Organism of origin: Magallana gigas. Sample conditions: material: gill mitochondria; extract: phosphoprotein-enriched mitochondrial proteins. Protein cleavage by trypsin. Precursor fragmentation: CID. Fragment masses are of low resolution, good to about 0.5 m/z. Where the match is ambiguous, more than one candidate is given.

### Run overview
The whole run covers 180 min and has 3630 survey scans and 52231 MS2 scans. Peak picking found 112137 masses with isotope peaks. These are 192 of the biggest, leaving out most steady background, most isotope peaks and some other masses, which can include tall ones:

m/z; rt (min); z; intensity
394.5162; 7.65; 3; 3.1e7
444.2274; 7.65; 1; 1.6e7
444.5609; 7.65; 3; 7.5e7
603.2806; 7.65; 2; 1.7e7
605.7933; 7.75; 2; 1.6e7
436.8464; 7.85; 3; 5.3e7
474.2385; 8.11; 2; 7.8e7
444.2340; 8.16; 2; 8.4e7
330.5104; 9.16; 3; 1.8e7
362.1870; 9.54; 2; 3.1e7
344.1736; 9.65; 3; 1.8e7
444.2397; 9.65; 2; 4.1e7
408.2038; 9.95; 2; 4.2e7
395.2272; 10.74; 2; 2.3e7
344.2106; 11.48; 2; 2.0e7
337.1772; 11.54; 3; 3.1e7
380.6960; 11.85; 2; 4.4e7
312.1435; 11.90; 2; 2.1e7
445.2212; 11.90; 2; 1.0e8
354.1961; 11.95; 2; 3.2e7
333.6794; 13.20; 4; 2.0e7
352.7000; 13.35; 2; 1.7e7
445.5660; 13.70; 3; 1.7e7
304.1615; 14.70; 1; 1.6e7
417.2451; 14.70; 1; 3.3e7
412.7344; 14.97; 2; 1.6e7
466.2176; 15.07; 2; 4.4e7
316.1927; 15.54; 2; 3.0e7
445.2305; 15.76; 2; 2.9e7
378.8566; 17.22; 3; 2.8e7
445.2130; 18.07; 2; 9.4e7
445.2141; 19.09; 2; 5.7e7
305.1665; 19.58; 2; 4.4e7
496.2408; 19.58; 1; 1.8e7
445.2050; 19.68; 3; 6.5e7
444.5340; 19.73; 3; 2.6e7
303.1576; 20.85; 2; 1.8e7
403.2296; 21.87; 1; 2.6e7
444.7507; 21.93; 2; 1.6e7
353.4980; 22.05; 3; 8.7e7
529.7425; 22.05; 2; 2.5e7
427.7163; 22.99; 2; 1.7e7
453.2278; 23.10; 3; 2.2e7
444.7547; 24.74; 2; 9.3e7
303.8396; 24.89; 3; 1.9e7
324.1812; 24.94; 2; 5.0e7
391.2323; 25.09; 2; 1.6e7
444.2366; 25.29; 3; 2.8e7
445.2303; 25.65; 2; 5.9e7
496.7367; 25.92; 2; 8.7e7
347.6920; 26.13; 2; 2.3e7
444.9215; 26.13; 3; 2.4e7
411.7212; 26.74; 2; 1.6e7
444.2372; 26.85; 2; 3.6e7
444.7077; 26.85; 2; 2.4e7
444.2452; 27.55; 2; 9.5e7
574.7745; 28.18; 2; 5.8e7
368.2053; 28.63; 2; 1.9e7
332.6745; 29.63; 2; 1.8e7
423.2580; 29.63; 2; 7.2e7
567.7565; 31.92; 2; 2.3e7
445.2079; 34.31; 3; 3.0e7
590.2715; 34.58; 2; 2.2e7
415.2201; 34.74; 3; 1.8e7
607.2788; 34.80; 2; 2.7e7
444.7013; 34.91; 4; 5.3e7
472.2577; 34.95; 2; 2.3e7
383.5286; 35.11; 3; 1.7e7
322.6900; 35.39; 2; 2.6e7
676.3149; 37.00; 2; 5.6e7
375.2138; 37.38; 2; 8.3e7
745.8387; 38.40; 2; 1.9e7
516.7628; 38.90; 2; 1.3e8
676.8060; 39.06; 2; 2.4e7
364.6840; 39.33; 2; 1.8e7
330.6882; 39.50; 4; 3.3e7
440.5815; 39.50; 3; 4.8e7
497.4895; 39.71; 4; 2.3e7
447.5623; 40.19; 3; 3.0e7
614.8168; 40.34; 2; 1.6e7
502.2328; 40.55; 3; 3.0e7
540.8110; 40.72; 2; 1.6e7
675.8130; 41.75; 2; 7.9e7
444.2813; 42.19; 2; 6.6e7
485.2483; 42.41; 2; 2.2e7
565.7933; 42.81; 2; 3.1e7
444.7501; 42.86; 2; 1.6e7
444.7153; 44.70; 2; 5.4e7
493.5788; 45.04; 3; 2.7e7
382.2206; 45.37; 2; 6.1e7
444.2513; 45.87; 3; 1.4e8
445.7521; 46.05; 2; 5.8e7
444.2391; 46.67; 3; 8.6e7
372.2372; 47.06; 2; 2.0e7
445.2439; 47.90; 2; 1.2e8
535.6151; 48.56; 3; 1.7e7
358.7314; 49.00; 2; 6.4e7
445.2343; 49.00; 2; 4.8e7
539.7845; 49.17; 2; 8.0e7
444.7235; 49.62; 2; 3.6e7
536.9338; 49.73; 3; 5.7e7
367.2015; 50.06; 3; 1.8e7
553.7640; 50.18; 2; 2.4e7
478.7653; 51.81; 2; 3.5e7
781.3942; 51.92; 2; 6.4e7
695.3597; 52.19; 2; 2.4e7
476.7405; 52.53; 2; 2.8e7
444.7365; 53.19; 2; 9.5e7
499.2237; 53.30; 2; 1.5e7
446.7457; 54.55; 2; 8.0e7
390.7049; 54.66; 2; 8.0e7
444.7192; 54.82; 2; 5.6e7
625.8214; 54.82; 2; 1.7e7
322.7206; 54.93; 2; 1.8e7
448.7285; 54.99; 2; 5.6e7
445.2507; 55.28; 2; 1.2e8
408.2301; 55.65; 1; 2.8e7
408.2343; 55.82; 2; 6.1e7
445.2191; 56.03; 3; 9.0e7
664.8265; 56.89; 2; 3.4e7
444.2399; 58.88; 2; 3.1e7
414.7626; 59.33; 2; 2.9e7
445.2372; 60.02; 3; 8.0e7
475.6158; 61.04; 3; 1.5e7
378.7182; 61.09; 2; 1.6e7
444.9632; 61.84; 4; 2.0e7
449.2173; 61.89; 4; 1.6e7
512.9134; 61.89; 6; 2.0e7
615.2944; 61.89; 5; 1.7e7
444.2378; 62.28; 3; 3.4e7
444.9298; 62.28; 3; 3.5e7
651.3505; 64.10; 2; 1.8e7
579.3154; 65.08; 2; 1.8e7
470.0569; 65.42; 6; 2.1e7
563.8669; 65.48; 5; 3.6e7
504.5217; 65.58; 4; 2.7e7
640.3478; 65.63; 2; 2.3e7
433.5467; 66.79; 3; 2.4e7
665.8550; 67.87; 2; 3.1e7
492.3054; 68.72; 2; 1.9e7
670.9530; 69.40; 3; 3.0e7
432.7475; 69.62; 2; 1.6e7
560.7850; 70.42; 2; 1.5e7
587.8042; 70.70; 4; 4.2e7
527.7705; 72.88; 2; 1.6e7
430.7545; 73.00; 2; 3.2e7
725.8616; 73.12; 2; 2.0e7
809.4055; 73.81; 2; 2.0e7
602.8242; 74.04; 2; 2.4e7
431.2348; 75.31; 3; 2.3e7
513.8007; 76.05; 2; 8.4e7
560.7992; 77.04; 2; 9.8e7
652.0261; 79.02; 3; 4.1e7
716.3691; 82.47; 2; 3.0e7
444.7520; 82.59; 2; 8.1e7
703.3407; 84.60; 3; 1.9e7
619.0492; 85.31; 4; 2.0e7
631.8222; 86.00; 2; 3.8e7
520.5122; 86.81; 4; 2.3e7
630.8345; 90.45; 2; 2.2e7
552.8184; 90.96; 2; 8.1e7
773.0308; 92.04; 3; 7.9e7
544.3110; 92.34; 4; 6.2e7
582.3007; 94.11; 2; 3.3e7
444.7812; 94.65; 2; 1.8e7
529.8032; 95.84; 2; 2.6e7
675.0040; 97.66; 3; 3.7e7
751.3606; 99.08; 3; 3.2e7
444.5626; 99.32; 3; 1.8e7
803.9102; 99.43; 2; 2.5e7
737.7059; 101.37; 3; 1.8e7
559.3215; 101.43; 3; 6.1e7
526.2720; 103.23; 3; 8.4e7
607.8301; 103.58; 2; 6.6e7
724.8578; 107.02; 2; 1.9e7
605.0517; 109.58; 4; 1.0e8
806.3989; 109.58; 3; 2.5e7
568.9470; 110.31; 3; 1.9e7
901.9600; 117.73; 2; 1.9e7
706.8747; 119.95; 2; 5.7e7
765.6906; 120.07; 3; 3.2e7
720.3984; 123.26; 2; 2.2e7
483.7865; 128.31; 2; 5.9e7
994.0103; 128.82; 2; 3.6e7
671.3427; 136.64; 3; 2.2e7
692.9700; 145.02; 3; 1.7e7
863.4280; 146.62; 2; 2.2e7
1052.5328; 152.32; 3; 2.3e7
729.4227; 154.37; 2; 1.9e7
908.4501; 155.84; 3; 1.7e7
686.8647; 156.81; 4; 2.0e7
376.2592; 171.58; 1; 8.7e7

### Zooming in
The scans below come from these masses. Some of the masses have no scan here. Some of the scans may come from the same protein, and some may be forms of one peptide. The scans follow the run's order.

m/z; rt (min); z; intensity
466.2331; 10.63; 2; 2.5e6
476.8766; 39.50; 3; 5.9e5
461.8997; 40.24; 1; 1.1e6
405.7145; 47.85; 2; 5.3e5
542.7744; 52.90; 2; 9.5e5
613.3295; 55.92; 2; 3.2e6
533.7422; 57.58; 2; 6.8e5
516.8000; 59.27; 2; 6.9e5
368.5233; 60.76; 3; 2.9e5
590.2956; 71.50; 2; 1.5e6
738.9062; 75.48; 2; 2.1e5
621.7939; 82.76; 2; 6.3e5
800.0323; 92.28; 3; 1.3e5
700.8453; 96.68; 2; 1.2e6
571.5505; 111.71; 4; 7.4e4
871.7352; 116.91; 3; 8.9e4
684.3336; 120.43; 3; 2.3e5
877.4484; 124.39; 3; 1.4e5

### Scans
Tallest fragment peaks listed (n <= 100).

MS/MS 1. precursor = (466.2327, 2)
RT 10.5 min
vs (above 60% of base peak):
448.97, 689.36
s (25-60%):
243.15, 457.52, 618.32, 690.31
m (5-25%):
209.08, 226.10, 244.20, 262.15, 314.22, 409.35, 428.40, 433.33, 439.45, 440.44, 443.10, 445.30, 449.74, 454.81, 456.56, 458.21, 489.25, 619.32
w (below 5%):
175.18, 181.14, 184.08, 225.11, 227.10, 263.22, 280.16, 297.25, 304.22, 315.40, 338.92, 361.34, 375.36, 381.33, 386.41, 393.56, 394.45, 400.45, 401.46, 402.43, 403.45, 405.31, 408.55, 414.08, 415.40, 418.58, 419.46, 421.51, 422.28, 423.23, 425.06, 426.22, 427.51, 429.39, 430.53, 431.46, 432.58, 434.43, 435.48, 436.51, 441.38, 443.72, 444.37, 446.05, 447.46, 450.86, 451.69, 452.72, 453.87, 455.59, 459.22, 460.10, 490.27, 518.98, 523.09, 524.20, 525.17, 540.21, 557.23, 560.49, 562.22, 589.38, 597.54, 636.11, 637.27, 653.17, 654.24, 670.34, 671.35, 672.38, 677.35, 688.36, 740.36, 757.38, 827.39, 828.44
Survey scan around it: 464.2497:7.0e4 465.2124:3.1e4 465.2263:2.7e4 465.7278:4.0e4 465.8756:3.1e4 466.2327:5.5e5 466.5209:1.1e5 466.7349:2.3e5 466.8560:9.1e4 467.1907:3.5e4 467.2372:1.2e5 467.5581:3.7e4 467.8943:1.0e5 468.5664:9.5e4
Labelled peaks: 175.18 y1 +R, 262.15 y2 +S, 375.36 y3 +I, 489.25 y4 +N, 618.32 y5 +E, 689.36 y6 +A, 243.15 b2 +NQ, 314.22 b3 +A, 443.10 b4 +E, 670.34 b6 +NI, 225.11 b2-H2O, 226.10 b2-NH3, 426.22 b4-NH3, 540.21 b5-NH3, 457.52 prec-H2O(2+), 490.27 y4+i, 619.32 y5+i, 690.31 y6+i
First choice: NQAENISR (99%)
From: Alpha-1,4 glucan phosphorylase (A0A8W8I6L1, Magallana gigas)

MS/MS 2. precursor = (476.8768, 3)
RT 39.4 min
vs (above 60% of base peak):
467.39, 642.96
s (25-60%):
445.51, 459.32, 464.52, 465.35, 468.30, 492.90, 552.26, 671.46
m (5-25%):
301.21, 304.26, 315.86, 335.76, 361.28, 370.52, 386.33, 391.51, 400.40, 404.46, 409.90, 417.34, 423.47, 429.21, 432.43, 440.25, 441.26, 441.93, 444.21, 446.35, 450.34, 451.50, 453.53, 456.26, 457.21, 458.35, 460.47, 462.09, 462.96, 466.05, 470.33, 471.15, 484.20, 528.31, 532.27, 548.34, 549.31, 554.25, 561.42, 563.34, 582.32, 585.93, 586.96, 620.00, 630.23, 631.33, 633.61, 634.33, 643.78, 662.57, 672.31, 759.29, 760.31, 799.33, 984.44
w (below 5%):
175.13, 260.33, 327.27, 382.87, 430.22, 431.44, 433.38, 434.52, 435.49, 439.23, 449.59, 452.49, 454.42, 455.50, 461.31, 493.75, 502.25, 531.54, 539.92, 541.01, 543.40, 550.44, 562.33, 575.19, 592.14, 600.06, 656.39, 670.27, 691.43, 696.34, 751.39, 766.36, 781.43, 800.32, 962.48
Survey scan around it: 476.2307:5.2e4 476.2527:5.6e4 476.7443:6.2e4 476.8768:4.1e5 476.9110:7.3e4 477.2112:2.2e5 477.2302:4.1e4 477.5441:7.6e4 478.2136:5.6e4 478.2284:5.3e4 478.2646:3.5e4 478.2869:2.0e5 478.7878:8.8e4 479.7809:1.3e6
Labelled peaks: 175.13 y1 +R, 304.26 y2 +E, 467.39 y3 +Y, 630.23 y4 +Y, 315.86 y4(2+), 984.44 y7 +PQE, 492.90 y7(2+), 561.42 y8(2+) +H, 642.96 y9(2+) +Y, 429.21 y9(3+), 671.46 y10(2+) +G, 445.51 b4, 670.27 b6 +PQ, 335.76 b6(2+), 799.33 b7 +E, 400.40 b7(2+), 962.48 b8 +Y, 563.34 b9(2+) +Y, 450.34 y3-NH3, 552.26 y8-H2O(2+), 554.25 b9-H2O(2+), 446.35 b4+i, 468.30 y3+i, 631.33 y4+i, 800.32 b7+i
First choice: SGYHPQEYYER (99%)
From: Alpha-1,4 glucan phosphorylase (A0A8W8I6L1, Magallana gigas)

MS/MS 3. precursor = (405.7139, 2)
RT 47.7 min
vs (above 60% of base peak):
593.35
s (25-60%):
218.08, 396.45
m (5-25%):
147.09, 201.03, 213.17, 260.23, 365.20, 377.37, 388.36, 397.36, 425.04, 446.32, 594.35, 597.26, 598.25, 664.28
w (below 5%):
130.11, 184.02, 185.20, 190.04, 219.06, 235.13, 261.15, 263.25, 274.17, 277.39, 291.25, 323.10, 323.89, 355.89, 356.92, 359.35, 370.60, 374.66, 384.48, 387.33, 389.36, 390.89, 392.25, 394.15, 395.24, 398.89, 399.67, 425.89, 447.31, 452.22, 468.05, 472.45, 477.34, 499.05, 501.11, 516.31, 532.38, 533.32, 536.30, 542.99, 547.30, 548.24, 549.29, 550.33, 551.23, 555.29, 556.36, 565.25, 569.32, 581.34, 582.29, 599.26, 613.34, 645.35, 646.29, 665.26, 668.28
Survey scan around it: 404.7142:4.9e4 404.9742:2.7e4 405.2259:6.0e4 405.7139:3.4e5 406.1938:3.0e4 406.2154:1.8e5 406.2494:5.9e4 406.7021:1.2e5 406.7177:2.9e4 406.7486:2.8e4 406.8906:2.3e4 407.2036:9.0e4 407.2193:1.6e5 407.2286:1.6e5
Labelled peaks: 147.09 y1 +K, 260.23 y2 +I, 446.32 y4 +SV, 593.35 y5 +F, 377.37 y6(2+) +C[Carbamidomethyl], 218.08 b2 +GC[Carbamidomethyl], 365.20 b3 +F, 551.23 b5 +SV, 664.28 b6 +I, 201.03 b2-NH3, 646.29 b6-H2O, 190.04 a2, 396.45 prec-H2O(2+), 447.31 y4+i, 594.35 y5+i, 665.26 b6+i
First choice: GC[Carbamidomethyl]FSVIK (90%)
From: Tetraspanin (A0A8W8KQF7, Magallana gigas)

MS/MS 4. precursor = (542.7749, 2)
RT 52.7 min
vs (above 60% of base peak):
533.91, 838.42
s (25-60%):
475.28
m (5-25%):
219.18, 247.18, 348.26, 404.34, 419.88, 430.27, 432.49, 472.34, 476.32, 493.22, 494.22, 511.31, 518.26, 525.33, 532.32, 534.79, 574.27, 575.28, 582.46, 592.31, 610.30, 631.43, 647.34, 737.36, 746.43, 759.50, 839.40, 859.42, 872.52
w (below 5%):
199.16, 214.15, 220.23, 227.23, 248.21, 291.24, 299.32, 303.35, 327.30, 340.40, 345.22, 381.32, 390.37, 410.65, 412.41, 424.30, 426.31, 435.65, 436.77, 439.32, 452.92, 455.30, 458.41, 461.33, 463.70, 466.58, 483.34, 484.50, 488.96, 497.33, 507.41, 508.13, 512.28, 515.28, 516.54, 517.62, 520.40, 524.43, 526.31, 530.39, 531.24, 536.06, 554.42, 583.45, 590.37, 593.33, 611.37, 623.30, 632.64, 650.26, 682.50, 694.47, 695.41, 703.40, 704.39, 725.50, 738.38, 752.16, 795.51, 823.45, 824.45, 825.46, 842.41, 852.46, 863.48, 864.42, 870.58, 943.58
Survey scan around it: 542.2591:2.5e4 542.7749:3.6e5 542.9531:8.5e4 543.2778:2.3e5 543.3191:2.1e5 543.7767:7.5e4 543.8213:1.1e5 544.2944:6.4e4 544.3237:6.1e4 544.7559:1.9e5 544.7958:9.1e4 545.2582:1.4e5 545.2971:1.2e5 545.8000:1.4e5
Labelled peaks: none made
First choice: unknown

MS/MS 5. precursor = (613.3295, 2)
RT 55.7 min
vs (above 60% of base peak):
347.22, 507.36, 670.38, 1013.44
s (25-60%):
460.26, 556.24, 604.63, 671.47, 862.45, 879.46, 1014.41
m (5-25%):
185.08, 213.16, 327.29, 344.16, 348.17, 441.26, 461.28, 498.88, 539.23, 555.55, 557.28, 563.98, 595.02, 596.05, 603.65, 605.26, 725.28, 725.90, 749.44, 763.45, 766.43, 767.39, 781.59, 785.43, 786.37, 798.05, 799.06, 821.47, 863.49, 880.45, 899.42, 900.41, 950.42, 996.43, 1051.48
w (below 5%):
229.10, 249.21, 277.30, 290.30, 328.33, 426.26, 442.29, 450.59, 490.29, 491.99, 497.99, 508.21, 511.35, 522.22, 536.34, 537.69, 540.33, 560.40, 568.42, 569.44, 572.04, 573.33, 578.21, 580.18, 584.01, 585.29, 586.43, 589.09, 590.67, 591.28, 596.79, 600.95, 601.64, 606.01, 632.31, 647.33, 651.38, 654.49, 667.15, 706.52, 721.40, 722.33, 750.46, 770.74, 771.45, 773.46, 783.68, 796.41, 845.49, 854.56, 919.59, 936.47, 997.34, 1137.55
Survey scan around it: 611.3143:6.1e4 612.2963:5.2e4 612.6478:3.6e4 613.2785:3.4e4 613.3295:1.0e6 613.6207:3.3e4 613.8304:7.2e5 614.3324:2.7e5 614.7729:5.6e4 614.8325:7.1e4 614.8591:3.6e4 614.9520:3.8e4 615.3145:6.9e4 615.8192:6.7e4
Labelled peaks: 347.22 y3 +GDR, 460.26 y4 +I, 573.33 y5 +I, 670.38 y6 +P, 785.43 y7 +D, 899.42 y8 +N, 1013.44 y9 +N, 507.36 y9(2+), 563.98 y10(2+) +I, 213.16 b2 +VI, 327.29 b3 +N, 441.26 b4 +N, 556.24 b5 +D, 766.43 b7 +PI, 879.46 b8 +I, 936.47 b9 +G, 1051.48 b10 +D, 996.43 y9-NH3, 539.23 b5-NH3, 749.44 b7-NH3, 862.45 b8-NH3, 185.08 a2, 604.63 prec-H2O(2+), 605.26 prec-NH3(2+), 461.28 y4+i, 540.33 b5-NH3+i, 557.28 b5+i, 671.47 y6+i, 750.46 b7-NH3+i, 786.37 y7+i, 863.49 b8-NH3+i, 880.45 b8+i, 900.41 y8+i, 997.34 y9-NH3+i, 1014.41 y9+i
First choice: VINNDPIIGDR (99%)
From: Alpha-1,4 glucan phosphorylase (A0A8W8I6L1, Magallana gigas)

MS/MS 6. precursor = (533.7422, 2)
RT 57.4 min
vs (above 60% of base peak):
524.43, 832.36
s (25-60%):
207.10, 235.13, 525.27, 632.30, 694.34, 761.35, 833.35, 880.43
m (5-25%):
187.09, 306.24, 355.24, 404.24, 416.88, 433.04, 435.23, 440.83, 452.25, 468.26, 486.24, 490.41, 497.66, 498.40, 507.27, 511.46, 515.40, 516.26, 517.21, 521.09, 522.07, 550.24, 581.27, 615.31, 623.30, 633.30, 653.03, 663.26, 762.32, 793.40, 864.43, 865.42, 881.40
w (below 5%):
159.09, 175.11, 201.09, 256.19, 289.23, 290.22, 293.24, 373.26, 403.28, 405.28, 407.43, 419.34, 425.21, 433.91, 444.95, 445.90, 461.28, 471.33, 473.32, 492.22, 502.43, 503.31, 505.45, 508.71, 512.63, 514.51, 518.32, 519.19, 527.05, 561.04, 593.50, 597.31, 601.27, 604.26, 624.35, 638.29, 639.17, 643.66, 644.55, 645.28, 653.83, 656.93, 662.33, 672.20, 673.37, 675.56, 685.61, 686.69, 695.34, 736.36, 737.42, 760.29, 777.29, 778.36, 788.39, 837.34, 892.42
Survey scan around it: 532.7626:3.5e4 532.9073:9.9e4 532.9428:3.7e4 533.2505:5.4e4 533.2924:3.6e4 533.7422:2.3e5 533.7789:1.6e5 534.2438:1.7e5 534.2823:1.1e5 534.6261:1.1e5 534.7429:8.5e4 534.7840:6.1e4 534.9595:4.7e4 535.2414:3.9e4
Labelled peaks: 175.11 y1 +R, 290.22 y2 +D, 404.24 y3 +N, 632.30 y5 +DL, 761.35 y6 +E, 832.36 y7 +A, 416.88 y7(2+), 235.13 b2 +SF, 306.24 b3 +A, 435.23 b4 +E, 550.24 b5 +D, 663.26 b6 +L, 777.29 b7 +N, 892.42 b8 +D, 615.31 y5-NH3, 645.28 b6-H2O, 760.29 b7-NH3, 207.10 a2, 524.43 prec-H2O(2+), 405.28 y3+i, 633.30 y5+i, 762.32 y6+i, 833.35 y7+i
First choice: SFAEDLNDR (99%)
From: a variant or close relative of GOLD domain-containing protein (A0A8W8P7E3, Magallana gigas)

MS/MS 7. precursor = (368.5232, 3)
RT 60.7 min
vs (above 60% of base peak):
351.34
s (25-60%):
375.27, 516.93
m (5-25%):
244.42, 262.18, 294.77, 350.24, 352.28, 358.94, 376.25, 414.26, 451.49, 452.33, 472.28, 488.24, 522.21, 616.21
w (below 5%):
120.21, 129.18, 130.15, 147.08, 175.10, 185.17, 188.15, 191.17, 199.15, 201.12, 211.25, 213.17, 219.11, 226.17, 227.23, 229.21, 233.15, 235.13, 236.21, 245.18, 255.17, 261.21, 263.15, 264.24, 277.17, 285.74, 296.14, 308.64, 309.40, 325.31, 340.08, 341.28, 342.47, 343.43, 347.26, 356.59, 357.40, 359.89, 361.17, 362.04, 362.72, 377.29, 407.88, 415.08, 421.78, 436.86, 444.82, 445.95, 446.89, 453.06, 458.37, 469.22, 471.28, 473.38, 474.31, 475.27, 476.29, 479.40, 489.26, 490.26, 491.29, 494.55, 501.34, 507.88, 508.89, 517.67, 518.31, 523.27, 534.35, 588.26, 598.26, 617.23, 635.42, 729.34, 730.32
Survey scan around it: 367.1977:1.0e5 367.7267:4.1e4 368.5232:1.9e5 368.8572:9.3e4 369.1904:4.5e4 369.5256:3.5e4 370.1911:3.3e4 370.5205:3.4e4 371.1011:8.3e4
Labelled peaks: 147.08 y1 +K, 262.18 y2 +D, 375.27 y3 +L, 488.24 y4 +I, 244.42 y4(2+), 451.49 y7(2+) +HEF, 516.93 y8(2+) +M, 340.08 b3 +AMH, 235.13 b4(2+) +E, 616.21 b5 +F, 308.64 b5(2+), 729.34 b6 +I, 421.78 b7(2+) +L, 479.40 b8(2+) +D, 175.10 a2, 376.25 y3+i, 489.26 y4+i, 617.23 b5+i, 730.32 b6+i
First choice: AMHEFILDK (99%)
From: Pyruvate dehydrogenase phosphatase regulatory subunit, mitochondrial (A0A8W8K5Y5, Magallana gigas)

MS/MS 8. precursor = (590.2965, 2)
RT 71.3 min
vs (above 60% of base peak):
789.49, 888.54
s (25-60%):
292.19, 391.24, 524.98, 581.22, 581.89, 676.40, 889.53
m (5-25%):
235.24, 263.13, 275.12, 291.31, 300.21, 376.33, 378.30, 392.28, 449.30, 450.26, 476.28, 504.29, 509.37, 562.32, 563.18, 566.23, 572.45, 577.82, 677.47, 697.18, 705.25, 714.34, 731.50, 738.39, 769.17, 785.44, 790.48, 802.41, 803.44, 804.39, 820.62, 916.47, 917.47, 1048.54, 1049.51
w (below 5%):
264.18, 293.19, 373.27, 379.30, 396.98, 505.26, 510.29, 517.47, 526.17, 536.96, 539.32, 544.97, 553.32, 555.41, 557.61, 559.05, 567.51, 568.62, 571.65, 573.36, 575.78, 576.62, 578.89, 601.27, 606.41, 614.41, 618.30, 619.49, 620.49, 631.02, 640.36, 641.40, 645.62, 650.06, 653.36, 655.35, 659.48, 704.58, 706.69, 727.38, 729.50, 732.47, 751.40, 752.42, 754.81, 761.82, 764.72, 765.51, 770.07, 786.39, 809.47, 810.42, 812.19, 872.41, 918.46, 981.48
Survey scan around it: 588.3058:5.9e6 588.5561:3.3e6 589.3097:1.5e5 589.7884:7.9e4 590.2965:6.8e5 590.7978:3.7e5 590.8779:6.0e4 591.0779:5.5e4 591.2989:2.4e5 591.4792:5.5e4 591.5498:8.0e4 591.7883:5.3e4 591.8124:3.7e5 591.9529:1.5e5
Labelled peaks: 291.31 y3 +SGK, 378.30 y4 +S, 449.30 y5 +A, 562.32 y6 +I, 676.40 y7 +N, 789.49 y8 +L, 888.54 y9 +V, 1048.54 y10 +C[Carbamidomethyl], 524.98 y10(2+), 292.19 b2 +MC[Carbamidomethyl], 391.24 b3 +V, 504.29 b4 +L, 618.30 b5 +N, 731.50 b6 +I, 802.41 b7 +A, 373.27 b3-H2O, 601.27 b5-NH3, 714.34 b6-NH3, 785.44 b7-NH3, 872.41 b8-NH3, 476.28 a4, 581.22 prec-H2O(2+), 379.30 y4+i, 392.28 b3+i, 450.26 y5+i, 677.47 y7+i, 732.47 b6+i, 786.39 b7-NH3+i, 790.48 y8+i, 1049.51 y10+i
First choice: MC[Carbamidomethyl]VLNIASSGK (99%)
From: Alpha-1,4 glucan phosphorylase (A0A8W8I6L1, Magallana gigas)

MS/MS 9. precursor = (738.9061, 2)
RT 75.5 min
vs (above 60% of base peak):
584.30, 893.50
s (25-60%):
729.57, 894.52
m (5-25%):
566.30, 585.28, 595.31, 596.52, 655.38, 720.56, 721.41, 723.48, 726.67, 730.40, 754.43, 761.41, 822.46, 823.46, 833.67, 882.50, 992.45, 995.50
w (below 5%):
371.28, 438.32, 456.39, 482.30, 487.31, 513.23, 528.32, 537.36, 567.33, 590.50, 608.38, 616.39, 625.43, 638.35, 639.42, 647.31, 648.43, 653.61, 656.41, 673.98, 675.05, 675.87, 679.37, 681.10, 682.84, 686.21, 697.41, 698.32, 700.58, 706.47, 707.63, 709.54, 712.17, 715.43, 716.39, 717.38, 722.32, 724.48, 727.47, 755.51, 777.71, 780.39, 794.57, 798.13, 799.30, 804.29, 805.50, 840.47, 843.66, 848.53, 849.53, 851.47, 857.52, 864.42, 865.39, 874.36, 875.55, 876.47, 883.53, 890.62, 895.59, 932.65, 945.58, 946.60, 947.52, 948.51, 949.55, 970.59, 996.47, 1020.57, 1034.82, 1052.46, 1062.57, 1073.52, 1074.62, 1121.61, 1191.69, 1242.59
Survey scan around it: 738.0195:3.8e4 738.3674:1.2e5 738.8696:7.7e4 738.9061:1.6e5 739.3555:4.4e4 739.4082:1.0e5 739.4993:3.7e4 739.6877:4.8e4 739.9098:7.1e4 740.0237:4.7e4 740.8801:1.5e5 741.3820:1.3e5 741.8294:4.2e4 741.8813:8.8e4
Labelled peaks: 584.30 y5, 655.38 y6 +A, 754.43 y7 +V, 882.50 y8 +Q, 995.50 y9 +L, 596.52 y11(2+) +PV, 482.30 b5, 595.31 b6 +L, 723.48 b7 +Q, 822.46 b8 +V, 893.50 b9 +A, 566.30 y5-H2O, 638.35 y6-NH3, 864.42 y8-H2O, 805.50 b8-NH3, 729.57 prec-H2O(2+), 585.28 y5+i, 656.41 y6+i, 724.48 b7+i, 755.51 y7+i, 823.46 b8+i, 883.53 y8+i, 894.52 b9+i, 996.47 y9+i
First choice: LGDPVLQVAPPNEK (99%)
From: Golgi integral membrane protein 4 (A0A8W8KD71, Magallana gigas)

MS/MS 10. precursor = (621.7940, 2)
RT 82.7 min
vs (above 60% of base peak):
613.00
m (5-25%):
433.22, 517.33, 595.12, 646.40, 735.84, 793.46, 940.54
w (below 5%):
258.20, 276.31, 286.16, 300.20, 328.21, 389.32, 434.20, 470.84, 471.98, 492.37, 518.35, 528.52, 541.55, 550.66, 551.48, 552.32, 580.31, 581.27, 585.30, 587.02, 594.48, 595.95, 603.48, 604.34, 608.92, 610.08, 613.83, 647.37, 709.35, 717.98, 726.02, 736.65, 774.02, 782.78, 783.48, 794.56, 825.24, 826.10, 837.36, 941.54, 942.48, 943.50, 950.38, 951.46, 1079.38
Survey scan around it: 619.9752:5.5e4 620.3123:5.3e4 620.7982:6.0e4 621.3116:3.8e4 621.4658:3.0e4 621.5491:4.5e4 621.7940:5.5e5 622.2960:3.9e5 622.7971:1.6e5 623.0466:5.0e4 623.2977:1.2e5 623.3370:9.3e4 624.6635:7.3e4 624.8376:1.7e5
Labelled peaks: 517.33 y4, 646.40 y5 +E, 793.46 y6 +F, 940.54 y7 +F, 286.16 b2-NH3, 433.22 b3-NH3, 580.31 b4-NH3, 709.35 b5-NH3, 950.38 b7-NH3, 613.00 prec-H2O(2+), 434.20 b3-NH3+i, 518.35 y4+i, 581.27 b4-NH3+i, 647.37 y5+i, 794.56 y6+i, 941.54 y7+i, 951.46 b7-NH3+i
First choice: QC[Propionamide]FFEQIEK (75%) / something else (25%)
From: GOLD domain-containing protein (A0A8W8P7E3, Magallana gigas), if the peptide is right

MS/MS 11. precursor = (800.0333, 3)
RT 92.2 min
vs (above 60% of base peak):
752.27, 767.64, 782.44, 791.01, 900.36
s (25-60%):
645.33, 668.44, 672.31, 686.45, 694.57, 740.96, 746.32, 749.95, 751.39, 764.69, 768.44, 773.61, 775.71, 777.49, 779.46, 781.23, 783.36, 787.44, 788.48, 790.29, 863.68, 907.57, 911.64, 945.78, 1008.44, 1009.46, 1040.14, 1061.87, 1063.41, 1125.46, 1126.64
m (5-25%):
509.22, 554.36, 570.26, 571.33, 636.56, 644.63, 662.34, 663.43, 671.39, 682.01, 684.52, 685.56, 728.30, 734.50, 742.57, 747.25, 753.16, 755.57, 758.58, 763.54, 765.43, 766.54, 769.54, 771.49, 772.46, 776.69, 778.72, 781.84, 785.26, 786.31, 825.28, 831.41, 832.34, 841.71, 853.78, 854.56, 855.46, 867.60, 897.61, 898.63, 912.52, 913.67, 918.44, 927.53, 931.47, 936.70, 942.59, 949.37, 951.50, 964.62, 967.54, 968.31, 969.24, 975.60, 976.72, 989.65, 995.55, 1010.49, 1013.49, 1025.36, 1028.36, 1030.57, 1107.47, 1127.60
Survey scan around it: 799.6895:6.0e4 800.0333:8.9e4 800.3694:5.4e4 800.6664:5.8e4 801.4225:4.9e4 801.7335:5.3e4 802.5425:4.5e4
Labelled peaks: 509.22 y4, 672.31 y5 +Y, 900.36 y7 +VE, 1063.41 y8 +Y, 682.01 y11(2+) +NGQ, 746.32 y12(2+) +E, 907.57 b8, 668.44 b12(2+), 749.95 b13(2+) +Y, 1126.64 b19(2+)
First choice: SHQLEQALENGQYVEYC[Carbamidomethyl]AMK (65%) / something else (35%)
From: Protein transport protein Sec31A (A0A8W8L6S0, Magallana gigas), if the peptide is right

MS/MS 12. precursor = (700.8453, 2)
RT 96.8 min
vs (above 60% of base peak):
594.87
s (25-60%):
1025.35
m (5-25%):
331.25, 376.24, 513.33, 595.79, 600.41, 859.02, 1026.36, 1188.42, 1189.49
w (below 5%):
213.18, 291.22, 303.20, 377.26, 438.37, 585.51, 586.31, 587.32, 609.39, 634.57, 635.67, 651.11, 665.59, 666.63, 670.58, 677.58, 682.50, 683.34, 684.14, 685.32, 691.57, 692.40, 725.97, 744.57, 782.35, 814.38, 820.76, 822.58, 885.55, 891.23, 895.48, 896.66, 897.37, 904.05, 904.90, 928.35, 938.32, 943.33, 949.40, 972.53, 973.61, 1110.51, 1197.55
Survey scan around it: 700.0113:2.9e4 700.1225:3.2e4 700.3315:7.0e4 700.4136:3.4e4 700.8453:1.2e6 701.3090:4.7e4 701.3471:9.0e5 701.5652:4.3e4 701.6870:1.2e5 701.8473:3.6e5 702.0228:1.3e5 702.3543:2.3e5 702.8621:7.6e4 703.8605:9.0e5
Labelled peaks: 928.35 y8, 1025.35 y9 +P, 513.33 y9(2+), 1188.42 y10 +Y, 594.87 y10(2+), 651.11 y11(2+) +L, 213.18 b2 +VL, 376.24 b3 +Y, 685.32 b6-NH3, 377.26 b3+i, 1026.36 y9+i, 1189.49 y10+i
First choice: VLYPNDNFFSGK (99%)
From: Alpha-1,4 glucan phosphorylase (A0A8W8I6L1, Magallana gigas)

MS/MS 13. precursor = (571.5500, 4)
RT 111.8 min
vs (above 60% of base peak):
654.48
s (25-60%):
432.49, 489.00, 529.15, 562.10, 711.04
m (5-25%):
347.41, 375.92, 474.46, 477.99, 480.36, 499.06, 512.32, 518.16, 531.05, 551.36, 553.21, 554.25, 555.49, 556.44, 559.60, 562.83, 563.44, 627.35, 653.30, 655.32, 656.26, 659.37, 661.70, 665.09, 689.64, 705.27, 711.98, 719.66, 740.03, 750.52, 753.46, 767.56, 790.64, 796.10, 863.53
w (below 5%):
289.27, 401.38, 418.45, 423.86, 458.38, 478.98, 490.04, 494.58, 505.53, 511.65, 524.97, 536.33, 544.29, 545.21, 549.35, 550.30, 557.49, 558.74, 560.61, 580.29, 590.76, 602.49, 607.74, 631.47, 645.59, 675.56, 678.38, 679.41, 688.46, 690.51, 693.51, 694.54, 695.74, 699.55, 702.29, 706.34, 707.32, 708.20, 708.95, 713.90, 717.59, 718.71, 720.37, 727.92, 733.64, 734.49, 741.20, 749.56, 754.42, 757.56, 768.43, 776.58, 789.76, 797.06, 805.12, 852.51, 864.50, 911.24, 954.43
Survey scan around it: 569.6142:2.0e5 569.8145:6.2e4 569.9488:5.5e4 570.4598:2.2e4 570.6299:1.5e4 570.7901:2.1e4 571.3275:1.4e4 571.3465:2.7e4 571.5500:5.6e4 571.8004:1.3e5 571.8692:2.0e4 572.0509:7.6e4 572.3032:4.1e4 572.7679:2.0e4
Labelled peaks: 656.26 y6, 654.48 y11(2+), 711.04 y12(2+) +L, 474.46 y12(3+), 767.56 y13(2+) +L, 796.10 y14(2+) +G, 580.29 b5, 693.51 b6 +L, 750.52 b7 +G, 375.92 b7(2+), 863.53 b8 +L, 432.49 b8(2+), 489.00 b9(2+) +L, 864.50 b8+i
First choice: VRPINLGLLYFDEPDEAGHK (90%)
From: Ectonucleotide pyrophosphatase/phosphodiesterase family member 5 (A0A8W8J491, Magallana gigas)

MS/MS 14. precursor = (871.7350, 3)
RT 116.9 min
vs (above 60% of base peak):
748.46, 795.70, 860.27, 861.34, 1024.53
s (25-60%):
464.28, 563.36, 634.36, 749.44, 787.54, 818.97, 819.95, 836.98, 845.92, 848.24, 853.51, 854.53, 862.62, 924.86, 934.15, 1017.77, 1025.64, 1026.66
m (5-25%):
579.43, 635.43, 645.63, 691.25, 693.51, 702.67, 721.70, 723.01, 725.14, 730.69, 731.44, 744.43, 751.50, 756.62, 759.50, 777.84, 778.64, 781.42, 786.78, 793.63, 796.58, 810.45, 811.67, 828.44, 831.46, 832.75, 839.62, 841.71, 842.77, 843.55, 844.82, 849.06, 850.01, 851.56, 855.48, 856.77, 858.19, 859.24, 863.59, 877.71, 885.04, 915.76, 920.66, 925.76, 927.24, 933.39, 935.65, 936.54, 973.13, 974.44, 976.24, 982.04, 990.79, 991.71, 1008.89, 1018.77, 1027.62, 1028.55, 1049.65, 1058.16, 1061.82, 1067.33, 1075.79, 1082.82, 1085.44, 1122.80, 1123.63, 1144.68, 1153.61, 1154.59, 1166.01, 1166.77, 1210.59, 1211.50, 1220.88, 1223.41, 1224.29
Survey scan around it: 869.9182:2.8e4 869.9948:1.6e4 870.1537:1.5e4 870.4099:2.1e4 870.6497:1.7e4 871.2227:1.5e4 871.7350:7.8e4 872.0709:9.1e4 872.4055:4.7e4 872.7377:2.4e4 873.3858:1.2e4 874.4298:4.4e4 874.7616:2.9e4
Labelled peaks: none made
First choice: unknown

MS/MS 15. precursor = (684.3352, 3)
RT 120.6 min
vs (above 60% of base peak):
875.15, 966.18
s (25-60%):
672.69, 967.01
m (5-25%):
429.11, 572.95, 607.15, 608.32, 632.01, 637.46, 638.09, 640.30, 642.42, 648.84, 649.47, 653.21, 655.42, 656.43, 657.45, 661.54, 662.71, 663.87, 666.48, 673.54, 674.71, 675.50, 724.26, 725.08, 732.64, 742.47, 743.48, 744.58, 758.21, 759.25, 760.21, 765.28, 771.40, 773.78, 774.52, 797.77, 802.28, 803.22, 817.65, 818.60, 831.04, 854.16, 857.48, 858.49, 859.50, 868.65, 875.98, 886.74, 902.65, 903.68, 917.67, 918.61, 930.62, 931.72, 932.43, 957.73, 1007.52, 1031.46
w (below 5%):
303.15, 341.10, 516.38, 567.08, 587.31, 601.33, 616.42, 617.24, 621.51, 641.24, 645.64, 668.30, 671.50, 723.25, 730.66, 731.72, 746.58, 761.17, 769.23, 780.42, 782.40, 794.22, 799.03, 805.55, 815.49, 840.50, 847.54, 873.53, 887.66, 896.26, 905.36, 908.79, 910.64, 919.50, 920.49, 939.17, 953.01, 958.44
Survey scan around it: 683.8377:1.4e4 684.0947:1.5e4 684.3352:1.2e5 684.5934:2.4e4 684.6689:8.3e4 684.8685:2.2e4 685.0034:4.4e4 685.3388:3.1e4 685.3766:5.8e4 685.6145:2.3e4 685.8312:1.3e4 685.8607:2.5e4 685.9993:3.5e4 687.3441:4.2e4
Labelled peaks: 742.47 y6, 857.48 y7 +D, 817.65 y14(2+), 875.15 y15(2+) +D, 303.15 b2 +C[Propionamide]Q, 655.42 b11(2+), 803.22 b7-NH3, 724.26 y12(2+) or y6-H2O, 743.48 y6+i
First choice: C[Propionamide]QDSVSEVFKDPLQWAK (90%)
From: Alpha-1,4 glucan phosphorylase (A0A8W8I6L1, Magallana gigas)

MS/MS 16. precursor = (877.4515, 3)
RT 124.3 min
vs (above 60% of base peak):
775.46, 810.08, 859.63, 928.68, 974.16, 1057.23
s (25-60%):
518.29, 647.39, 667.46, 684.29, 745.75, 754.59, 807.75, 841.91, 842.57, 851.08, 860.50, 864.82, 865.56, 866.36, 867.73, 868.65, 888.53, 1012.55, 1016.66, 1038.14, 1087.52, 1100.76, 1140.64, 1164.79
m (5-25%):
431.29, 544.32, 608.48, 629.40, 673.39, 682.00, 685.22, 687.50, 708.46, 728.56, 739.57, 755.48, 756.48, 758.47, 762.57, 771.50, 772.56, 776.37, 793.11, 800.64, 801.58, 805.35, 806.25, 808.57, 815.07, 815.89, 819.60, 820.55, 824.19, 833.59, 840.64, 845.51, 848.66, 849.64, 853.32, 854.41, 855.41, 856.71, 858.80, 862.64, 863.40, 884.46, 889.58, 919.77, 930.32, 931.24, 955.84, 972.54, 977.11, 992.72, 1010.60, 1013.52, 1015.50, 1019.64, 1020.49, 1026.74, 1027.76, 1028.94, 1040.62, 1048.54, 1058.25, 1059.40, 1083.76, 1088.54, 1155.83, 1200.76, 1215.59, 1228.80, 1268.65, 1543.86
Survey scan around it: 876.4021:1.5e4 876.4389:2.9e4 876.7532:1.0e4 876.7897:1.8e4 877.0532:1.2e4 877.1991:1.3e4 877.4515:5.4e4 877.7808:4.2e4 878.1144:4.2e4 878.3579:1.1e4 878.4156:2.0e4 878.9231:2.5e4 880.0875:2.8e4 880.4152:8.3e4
Labelled peaks: 431.29 y3 +QQR, 518.29 y4 +S, 647.39 y5 +E, 775.46 y6 +Q, 888.53 y7 +L, 1016.66 y8 +Q, 1087.52 y9 +A, 544.32 y9(2+), 1215.59 y10 +Q, 608.48 y10(2+), 682.00 y11(2+) +F, 745.75 y12(2+) +Q, 810.08 y13(2+) +Q, 974.16 y16(2+) +SLQ, 1038.14 y17(2+) +Q, 684.29 b6, 771.50 b7 +S, 884.46 b8 +L, 1012.55 b9 +Q, 1140.64 b10 +Q, 1268.65 b11 +Q, 708.46 b12(2+) +F, 1543.86 b13 +Q, 928.68 b16(2+) +AQL, 992.72 b17(2+) +Q, 1057.23 b18(2+) +E, 1100.76 b19(2+) +S, 1164.79 b20(2+) +Q, 1228.80 b21(2+) +Q, 629.40 y5-H2O, 1155.83 b20-H2O(2+), 685.22 b6+i, 776.37 y6+i, 889.58 y7+i, 1013.52 b9+i, 1088.54 y9+i
First choice: LNSQLQSLQQQFQAQLQESQQR (99%)
From: Golgi integral membrane protein 4 (A0A8W8KD71, Magallana gigas)

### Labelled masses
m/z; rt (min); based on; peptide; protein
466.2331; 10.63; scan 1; NQAENISR; Alpha-1,4 glucan phosphorylase (A0A8W8I6L1)
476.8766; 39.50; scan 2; SGYHPQEYYER; Alpha-1,4 glucan phosphorylase (A0A8W8I6L1)
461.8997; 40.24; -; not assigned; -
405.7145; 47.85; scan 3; GC[Carbamidomethyl]FSVIK; Tetraspanin (A0A8W8KQF7)
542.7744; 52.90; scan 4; not assigned; -
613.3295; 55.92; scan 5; VINNDPIIGDR; Alpha-1,4 glucan phosphorylase (A0A8W8I6L1)
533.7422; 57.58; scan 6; SFAEDLNDR; a variant or close relative of GOLD domain-containing protein (A0A8W8P7E3)
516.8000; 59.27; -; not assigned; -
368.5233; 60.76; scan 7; AMHEFILDK; Pyruvate dehydrogenase phosphatase regulatory subunit, mitochondrial (A0A8W8K5Y5)
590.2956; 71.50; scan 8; MC[Carbamidomethyl]VLNIASSGK; Alpha-1,4 glucan phosphorylase (A0A8W8I6L1)
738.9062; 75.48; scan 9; LGDPVLQVAPPNEK; Golgi integral membrane protein 4 (A0A8W8KD71)
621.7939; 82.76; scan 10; QC[Propionamide]FFEQIEK (uncertain); GOLD domain-containing protein (A0A8W8P7E3), if the peptide is right
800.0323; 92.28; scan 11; SHQLEQALENGQYVEYC[Carbamidomethyl]AMK (uncertain); Protein transport protein Sec31A (A0A8W8L6S0), if the peptide is right
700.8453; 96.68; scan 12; VLYPNDNFFSGK; Alpha-1,4 glucan phosphorylase (A0A8W8I6L1)
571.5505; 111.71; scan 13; VRPINLGLLYFDEPDEAGHK; Ectonucleotide pyrophosphatase/phosphodiesterase family member 5 (A0A8W8J491)
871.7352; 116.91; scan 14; not assigned; -
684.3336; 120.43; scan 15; C[Propionamide]QDSVSEVFKDPLQWAK; Alpha-1,4 glucan phosphorylase (A0A8W8I6L1)
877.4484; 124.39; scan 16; LNSQLQSLQQQFQAQLQESQQR; Golgi integral membrane protein 4 (A0A8W8KD71)

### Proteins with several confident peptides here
- Scans 1, 2, 5, 8, 12 and 15: 6 peptides of Alpha-1,4 glucan phosphorylase (A0A8W8I6L1, Magallana gigas). These scans cover residues 273-292, 646-656, 741-751 and 800-827 of its 869 residues.
- Scans 9 and 16: 2 peptides of Golgi integral membrane protein 4 (A0A8W8KD71, Magallana gigas). These scans cover residues 165-186 and 399-412 of its 451 residues.